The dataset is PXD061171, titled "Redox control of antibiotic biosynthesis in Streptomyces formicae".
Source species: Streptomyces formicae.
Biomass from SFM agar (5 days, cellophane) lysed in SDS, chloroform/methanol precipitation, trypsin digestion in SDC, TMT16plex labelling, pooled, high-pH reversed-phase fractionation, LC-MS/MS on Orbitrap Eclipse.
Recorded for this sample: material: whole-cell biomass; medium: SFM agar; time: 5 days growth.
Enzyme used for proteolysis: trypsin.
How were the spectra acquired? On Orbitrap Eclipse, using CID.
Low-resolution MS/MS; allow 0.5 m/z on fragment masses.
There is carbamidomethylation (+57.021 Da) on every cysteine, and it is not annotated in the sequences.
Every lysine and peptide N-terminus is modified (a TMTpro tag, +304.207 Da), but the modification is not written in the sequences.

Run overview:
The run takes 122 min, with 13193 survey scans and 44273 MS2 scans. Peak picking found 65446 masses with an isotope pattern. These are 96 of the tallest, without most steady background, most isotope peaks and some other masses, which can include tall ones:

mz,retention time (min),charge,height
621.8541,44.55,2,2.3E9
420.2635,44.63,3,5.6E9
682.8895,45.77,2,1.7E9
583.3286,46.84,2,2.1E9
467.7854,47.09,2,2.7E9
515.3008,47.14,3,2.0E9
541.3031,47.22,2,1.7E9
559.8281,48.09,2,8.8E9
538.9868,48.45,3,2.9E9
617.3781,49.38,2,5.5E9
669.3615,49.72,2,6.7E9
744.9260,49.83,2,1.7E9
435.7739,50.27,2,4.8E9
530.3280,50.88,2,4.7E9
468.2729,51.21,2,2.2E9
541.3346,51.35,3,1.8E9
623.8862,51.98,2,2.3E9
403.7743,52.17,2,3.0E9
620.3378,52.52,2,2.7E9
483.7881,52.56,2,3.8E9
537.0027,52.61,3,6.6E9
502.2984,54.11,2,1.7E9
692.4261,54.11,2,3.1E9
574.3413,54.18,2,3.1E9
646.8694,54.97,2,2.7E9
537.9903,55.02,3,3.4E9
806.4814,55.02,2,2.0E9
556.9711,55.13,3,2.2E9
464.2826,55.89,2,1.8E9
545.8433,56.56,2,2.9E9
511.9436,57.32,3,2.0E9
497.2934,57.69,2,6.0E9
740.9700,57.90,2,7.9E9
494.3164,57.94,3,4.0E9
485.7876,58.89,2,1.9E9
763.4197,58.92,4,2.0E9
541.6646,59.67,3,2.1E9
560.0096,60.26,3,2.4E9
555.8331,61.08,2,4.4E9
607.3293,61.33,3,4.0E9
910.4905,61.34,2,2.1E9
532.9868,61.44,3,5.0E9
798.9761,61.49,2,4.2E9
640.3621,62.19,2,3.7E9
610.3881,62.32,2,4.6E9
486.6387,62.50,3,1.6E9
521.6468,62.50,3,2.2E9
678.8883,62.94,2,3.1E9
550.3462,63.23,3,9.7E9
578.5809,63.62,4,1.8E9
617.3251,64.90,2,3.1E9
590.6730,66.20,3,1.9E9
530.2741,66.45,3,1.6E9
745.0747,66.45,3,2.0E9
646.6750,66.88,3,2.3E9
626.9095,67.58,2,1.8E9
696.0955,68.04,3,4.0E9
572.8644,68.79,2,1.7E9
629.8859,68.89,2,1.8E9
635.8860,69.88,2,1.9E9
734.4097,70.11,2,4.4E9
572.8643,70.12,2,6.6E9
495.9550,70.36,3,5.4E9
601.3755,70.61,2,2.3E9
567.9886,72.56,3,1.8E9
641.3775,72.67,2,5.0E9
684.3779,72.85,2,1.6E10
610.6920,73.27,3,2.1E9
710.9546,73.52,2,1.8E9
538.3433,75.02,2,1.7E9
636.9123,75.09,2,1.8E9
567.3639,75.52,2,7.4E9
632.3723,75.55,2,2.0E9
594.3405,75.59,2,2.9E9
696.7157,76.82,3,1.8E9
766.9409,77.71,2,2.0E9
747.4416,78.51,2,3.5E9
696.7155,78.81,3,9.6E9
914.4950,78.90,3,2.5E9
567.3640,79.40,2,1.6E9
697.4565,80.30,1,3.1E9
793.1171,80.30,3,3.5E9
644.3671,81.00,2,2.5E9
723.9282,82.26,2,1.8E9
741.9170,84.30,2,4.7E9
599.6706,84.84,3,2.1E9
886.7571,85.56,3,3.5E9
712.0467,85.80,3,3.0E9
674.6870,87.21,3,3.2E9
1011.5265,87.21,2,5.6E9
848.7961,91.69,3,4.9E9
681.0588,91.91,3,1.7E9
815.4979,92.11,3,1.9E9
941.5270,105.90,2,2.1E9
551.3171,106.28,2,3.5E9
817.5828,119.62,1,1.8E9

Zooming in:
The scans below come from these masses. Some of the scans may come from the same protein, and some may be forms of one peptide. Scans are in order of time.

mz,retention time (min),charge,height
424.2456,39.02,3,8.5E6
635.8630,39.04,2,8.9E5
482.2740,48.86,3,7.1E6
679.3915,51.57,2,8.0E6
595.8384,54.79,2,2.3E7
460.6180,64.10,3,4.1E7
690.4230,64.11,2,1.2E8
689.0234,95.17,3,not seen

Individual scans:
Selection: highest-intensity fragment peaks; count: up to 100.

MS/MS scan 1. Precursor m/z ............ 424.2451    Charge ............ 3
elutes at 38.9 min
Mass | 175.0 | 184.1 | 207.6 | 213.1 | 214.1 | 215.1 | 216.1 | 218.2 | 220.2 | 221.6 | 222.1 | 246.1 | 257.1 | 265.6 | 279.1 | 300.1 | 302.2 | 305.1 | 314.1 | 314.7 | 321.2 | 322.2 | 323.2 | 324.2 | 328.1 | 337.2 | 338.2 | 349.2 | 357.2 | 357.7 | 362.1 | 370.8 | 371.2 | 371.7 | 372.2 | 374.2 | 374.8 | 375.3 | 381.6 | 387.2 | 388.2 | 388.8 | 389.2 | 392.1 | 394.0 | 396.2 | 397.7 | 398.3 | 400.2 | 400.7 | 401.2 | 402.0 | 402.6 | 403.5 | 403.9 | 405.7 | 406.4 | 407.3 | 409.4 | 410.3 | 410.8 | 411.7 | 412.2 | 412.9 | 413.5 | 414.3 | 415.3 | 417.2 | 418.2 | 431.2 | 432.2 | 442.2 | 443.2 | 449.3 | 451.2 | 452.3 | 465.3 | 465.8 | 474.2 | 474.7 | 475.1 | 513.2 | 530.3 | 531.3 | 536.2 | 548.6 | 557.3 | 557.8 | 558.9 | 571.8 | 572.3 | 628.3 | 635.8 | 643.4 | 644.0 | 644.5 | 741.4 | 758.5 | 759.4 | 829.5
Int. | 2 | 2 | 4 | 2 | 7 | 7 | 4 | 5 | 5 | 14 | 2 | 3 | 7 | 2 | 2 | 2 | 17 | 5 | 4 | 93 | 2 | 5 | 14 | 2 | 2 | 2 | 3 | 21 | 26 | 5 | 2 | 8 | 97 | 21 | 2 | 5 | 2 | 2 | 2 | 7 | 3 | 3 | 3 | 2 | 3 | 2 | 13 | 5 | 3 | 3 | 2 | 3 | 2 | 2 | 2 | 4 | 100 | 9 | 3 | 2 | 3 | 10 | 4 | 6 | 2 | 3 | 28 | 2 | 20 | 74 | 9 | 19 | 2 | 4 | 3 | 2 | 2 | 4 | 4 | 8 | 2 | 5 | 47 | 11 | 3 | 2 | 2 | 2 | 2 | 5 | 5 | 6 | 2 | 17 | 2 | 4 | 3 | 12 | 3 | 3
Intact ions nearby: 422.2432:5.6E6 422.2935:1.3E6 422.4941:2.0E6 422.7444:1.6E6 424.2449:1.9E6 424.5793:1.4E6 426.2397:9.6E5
Explained peaks: 246.1 = y2 +AR, 374.2 = y3 +Q, 431.2 = y4 +G, 530.3 = y5 +V, 643.4 = y6 +L, 322.2 = y6++, 758.5 = y7 +D, 829.5 = y8 +A, 415.3 = y8++, 442.2 = b1 +H, 221.6 = b1++, 628.3 = b3 +AD, 314.7 = b3++, 741.4 = b4 +L, 371.2 = b4++, 357.2 = y3-NH3, 406.4 = y8-H2O++, 411.7 = b5-H2O++, 418.2 = precursor-H2O+++, 432.2 = y4 M+1, 443.2 = b1 M+1, 531.3 = y5 M+1, 759.4 = y7 M+1
Candidate: HADLVGQAR [99%]

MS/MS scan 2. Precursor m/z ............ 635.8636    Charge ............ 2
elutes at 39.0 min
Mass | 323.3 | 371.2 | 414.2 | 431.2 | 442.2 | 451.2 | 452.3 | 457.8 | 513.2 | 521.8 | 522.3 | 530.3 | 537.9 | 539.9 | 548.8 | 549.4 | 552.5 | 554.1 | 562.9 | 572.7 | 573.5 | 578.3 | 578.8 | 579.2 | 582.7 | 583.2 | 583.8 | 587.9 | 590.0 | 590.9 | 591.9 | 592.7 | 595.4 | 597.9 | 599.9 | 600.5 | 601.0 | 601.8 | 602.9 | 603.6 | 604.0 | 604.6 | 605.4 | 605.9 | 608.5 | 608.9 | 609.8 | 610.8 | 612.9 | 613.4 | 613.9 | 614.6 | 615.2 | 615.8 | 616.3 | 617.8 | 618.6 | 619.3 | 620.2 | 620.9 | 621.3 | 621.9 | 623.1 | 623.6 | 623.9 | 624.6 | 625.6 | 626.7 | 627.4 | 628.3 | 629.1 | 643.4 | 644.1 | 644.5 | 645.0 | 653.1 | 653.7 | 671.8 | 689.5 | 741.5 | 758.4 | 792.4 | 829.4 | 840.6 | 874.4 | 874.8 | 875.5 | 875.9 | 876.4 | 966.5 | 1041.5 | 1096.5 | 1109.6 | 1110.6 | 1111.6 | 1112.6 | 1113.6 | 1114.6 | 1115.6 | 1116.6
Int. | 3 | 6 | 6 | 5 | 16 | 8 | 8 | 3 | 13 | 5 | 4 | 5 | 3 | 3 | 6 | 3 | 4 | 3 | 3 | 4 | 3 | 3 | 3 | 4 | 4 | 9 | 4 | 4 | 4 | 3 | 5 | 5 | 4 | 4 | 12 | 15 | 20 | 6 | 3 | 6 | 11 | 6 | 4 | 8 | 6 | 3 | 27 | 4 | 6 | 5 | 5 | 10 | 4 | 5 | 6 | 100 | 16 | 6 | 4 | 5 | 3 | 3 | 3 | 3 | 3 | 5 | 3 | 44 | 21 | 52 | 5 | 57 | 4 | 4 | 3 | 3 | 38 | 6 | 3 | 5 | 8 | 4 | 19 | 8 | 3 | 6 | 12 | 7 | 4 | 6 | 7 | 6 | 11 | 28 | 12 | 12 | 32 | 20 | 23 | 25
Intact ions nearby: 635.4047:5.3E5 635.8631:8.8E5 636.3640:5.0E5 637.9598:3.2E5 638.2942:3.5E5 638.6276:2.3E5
The same neutral mass as scan 1, in a different charge state and at about the same time. Recurring here: that scan's b1, b3, y4, y5, y6, y7 and y8.
Explained peaks: 431.2 = y4, 530.3 = y5 +V, 643.4 = y6 +L, 758.4 = y7 +D, 829.4 = y8 +A, 442.2 = b1 +H, 628.3 = b3 +AD, 840.6 = b5 +LV, 1096.5 = b8 +GQA, 513.2 = b2 or y5-NH3, 626.7 = precursor-H2O++
Candidate: HADLVGQAR [99%]

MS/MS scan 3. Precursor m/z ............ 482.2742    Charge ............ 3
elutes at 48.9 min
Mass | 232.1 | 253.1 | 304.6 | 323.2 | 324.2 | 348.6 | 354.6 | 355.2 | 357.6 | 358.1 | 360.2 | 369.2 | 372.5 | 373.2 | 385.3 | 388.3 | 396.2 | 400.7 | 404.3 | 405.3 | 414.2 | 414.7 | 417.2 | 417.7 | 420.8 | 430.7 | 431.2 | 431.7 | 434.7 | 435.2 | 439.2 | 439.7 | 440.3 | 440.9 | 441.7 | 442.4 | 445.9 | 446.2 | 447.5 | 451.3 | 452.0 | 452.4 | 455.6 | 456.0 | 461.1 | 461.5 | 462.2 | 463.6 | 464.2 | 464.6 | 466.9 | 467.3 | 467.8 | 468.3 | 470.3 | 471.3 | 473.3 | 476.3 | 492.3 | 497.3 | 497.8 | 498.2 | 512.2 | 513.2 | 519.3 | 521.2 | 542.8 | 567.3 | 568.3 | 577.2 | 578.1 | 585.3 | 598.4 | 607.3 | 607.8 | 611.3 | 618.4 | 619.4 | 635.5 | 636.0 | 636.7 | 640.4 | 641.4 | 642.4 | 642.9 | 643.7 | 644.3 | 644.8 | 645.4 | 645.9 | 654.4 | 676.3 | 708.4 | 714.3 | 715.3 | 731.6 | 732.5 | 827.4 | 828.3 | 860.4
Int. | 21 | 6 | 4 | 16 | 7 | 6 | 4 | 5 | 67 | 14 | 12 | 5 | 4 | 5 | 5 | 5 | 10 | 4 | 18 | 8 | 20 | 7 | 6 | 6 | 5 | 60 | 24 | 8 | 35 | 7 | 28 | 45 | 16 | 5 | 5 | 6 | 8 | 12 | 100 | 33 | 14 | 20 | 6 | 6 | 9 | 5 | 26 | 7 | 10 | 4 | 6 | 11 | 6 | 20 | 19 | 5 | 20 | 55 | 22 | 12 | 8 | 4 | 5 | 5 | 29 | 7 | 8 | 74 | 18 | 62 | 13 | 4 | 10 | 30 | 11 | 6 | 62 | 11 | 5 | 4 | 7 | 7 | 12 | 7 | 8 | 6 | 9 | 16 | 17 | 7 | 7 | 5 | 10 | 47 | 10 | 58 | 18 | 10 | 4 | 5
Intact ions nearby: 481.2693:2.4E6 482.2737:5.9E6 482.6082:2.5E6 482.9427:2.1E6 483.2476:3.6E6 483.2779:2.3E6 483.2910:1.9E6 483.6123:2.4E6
Explained peaks: 232.1 = y2 +GR, 462.2 = y4 +TE, 577.2 = y5 +D, 714.3 = y6 +H, 357.6 = y6++, 827.4 = y7 +I, 414.2 = y7++, 519.3 = b2 +TI, 618.4 = b3 +V, 731.6 = b4 +I, 434.7 = b5++ +H, 492.3 = b6++ +D, 542.8 = b7++ +T, 607.3 = b8++ +E, 598.4 = b8-H2O++, 476.3 = precursor-H2O+++, 578.1 = y5 M+1, 619.4 = b3 M+1, 715.3 = y6 M+1, 732.5 = b4 M+1, 828.3 = y7 M+1
Candidate: TIVIHDTEGR [99%]

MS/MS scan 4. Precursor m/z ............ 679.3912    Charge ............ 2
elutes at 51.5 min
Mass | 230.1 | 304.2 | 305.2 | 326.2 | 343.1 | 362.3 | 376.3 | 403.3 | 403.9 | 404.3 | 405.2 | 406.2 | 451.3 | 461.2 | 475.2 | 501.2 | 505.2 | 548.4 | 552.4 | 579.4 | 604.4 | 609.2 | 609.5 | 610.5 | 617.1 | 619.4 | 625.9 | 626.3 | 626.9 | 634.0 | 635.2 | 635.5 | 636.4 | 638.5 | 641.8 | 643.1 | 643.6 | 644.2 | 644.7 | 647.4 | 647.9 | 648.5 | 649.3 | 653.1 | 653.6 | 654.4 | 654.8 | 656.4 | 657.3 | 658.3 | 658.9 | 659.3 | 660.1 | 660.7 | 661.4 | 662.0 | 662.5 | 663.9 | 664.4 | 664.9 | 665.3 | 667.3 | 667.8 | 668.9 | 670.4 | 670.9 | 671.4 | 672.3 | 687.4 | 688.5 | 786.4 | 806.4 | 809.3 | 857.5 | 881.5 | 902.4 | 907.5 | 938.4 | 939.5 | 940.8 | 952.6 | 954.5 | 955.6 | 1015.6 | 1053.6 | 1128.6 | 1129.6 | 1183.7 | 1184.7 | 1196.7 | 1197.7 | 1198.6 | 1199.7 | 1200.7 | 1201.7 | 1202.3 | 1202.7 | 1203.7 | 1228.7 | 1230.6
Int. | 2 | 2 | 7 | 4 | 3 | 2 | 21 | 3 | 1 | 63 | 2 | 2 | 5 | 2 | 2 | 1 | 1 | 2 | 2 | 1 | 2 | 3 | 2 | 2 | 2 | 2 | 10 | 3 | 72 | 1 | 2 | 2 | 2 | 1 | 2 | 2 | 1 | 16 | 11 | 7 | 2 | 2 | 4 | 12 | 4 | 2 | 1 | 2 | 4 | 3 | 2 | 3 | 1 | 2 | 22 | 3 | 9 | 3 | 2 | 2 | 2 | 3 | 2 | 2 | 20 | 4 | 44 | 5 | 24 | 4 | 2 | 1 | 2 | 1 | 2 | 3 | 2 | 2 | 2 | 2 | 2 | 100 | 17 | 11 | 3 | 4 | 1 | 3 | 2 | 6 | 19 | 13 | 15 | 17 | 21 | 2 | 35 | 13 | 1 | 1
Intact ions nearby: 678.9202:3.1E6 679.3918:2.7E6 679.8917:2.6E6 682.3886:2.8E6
Explained peaks: 343.1 = y3 +PAR, 671.4 = y6 +SQL, 954.5 = y9 +PAD, 404.3 = b1 +V, 687.4 = b4 +PAD, 902.4 = b6 +SQ, 1015.6 = b7 +L, 1183.7 = b9 +PA, 326.2 = y3-NH3, 376.3 = a1, 670.4 = precursor-H2O++, 405.2 = b1 M+1, 672.3 = y6 M+1, 688.5 = b4 M+1, 955.6 = y9 M+1, 1184.7 = b9 M+1
Candidate: VPADSQLPAR [99%]

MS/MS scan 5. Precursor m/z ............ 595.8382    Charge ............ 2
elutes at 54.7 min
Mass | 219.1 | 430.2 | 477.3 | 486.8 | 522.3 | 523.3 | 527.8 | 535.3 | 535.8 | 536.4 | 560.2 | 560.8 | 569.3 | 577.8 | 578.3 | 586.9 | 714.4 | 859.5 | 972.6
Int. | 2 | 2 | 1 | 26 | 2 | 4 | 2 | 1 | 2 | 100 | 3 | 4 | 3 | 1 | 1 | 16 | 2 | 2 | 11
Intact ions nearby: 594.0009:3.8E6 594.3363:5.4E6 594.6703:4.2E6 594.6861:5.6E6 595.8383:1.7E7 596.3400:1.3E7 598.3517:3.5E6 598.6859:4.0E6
Explained peaks: 219.1 = y2 +VT, 560.2 = y6, 477.3 = b2 +TA, 859.5 = b7, 972.6 = b8 +L, 586.9 = precursor-H2O++
Candidate: TAGPNGGLVT [90%]

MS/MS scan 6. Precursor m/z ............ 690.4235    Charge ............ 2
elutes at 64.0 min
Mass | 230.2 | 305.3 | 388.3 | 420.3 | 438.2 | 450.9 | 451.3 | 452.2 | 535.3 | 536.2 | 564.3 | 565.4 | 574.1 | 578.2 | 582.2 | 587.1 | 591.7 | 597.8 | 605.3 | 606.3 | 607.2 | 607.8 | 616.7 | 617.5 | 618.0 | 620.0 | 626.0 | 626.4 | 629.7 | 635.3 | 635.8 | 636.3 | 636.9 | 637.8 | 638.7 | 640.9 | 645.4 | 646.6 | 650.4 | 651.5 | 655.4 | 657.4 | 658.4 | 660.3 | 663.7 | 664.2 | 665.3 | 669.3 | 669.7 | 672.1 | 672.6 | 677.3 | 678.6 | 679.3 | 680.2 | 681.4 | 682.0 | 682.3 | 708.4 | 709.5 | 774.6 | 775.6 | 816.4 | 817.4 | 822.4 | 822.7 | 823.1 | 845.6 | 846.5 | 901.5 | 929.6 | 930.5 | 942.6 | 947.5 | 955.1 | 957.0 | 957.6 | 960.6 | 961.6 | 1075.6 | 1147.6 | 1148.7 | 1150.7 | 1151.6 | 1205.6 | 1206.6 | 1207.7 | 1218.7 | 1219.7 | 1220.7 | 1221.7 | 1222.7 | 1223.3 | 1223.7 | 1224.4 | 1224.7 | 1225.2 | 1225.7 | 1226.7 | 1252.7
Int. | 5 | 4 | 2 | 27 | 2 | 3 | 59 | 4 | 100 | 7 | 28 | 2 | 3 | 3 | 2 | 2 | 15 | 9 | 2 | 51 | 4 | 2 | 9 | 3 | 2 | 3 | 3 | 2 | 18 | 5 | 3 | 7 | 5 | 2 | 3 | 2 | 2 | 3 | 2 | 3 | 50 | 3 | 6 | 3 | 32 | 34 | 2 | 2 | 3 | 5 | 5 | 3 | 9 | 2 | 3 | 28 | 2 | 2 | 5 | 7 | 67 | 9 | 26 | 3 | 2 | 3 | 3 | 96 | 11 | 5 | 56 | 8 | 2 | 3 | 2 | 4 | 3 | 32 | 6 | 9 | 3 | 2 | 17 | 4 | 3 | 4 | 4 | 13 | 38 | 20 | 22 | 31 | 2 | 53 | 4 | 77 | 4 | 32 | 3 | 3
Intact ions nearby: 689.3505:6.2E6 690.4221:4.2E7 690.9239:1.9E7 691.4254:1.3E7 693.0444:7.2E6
Explained peaks: 451.3 = y1 +K, 564.3 = y2 +I, 774.6 = y4 +PL, 845.6 = y5 +A, 960.6 = y6 +D, 420.3 = b1 +D, 535.3 = b2 +D, 606.3 = b3 +A, 816.4 = b5 +PL, 929.6 = b6 +I, 942.6 = y6-H2O, 901.5 = a6, 681.4 = precursor-H2O++, 452.2 = y1 M+1, 536.2 = b2 M+1, 565.4 = y2 M+1, 607.2 = b3 M+1, 775.6 = y4 M+1, 817.4 = b5 M+1, 846.5 = y5 M+1, 930.5 = b6 M+1, 961.6 = y6 M+1
Candidate: DDAPLIK [99%]

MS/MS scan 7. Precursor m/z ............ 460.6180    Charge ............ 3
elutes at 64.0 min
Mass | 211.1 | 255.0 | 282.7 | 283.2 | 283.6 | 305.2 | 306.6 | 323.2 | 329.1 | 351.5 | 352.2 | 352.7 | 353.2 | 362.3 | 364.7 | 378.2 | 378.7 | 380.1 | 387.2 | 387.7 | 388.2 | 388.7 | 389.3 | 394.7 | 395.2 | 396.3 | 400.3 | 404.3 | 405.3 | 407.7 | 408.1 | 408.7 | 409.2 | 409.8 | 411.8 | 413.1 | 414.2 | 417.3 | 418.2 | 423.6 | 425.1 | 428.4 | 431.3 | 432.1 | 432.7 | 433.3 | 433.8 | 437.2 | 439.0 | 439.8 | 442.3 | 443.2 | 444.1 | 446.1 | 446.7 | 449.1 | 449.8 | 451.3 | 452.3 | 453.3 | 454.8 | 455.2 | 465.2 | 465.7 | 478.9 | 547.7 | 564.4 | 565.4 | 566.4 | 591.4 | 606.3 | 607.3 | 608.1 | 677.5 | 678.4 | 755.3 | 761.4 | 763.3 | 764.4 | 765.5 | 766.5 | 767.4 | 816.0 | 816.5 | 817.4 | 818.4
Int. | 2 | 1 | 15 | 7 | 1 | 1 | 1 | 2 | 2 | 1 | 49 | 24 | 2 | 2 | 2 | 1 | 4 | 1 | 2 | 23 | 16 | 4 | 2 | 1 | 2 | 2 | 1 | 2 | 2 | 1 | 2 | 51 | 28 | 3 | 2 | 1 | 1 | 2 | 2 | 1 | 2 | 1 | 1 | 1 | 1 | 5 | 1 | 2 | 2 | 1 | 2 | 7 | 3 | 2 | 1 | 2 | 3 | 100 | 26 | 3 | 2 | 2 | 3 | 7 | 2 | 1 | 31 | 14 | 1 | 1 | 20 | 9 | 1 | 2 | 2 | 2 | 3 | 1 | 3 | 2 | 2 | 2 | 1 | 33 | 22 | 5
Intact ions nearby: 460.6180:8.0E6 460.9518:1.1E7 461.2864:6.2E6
Same neutral mass as scan 6, at another charge and at about the same time. The peaks in common include that scan's b3, b5, y1 and y2.
Explained peaks: 451.3 = y1 +K, 564.4 = y2 +I, 282.7 = y2++, 677.5 = y3 +L, 387.7 = y4++ +P, 606.3 = b3 +DDA, 352.2 = b4++ +P, 816.5 = b5 +L, 408.7 = b5++, 465.2 = b6++ +I, 433.3 = y1-H2O, 452.3 = y1 M+1, 565.4 = y2 M+1, 607.3 = b3 M+1, 817.4 = b5 M+1
Candidate: DDAPLIK [99%]

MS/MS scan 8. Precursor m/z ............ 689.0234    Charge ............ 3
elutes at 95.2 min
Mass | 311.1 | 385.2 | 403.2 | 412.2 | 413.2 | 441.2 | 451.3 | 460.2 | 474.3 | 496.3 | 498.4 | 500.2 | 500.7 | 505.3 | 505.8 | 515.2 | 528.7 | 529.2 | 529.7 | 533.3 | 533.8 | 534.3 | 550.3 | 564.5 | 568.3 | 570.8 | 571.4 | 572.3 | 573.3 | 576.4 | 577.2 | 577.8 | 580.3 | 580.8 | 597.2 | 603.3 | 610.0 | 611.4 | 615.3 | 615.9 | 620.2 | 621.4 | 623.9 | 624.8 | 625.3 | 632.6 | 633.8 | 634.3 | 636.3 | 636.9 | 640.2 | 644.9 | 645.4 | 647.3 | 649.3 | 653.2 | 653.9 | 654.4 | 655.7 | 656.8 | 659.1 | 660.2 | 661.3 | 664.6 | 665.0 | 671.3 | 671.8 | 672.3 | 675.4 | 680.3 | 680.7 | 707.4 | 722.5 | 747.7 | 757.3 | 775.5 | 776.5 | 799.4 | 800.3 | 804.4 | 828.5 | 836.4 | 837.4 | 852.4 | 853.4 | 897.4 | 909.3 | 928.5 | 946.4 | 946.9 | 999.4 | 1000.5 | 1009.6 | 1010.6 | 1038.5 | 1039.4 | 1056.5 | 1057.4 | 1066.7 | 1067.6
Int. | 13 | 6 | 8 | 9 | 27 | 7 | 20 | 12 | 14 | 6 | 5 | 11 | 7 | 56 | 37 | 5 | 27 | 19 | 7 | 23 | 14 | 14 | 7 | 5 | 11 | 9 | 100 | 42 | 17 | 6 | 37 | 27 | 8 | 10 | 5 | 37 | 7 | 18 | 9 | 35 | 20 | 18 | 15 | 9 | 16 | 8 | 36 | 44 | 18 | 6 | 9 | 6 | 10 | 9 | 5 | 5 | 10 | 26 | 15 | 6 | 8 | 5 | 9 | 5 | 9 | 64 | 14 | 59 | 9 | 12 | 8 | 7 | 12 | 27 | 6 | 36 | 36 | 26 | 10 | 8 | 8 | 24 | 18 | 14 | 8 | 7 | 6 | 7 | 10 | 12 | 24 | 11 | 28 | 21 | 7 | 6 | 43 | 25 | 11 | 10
Explained peaks: 474.3 = y3 +LWR, 571.4 = y4 +P, 799.4 = y6 +LD, 1009.6 = y8 +PL, 505.3 = y8++, 533.8 = y9++ +G, 615.3 = y10++ +Y, 620.2 = b3 +EDA, 707.4 = b4 +S, 836.4 = b5 +E, 999.4 = b6 +Y, 1056.5 = b7 +G, 528.7 = b7++, 577.2 = b8++ +P, 633.8 = b9++ +L, 1038.5 = b7-H2O, 572.3 = y4 M+1, 800.3 = y6 M+1, 1000.5 = b6 M+1, 1010.6 = y8 M+1, 1057.4 = b7 M+1
Candidate: EDASEYGPLLDPLWR [99%]

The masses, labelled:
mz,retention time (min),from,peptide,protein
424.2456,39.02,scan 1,HADLVGQAR,Putative export associated protein (A0A291Q601)
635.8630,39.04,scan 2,HADLVGQAR,Putative export associated protein (A0A291Q601)
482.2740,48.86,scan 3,TIVIHDTEGR,N-acetylmuramoyl-L-alanine amidase (A0A291QMJ0)
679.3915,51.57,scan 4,VPADSQLPAR,N-acetylmuramoyl-L-alanine amidase (A0A291QMJ0)
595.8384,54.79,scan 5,TAGPNGGLVT,N-acetylmuramoyl-L-alanine amidase (A0A291QMJ0)
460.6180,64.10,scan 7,DDAPLIK,N-acetylmuramoyl-L-alanine amidase (A0A291QMJ0)
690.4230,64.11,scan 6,DDAPLIK,N-acetylmuramoyl-L-alanine amidase (A0A291QMJ0)
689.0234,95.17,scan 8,EDASEYGPLLDPLWR,Putative export associated protein (A0A291Q601)

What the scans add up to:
- Scans 1, 2 and 8: 2 peptides of Putative export associated protein (KY5_1895c, A0A291Q601). These scans cover residues 437-445 and 670-684 of its 736 residues.
- Scans 3, 4, 5, 6 and 7: 4 peptides of N-acetylmuramoyl-L-alanine amidase (KY5_7686c, A0A291QMJ0). These scans cover residues 131-140, 303-312, 446-455 and 493-499 of its 663 residues.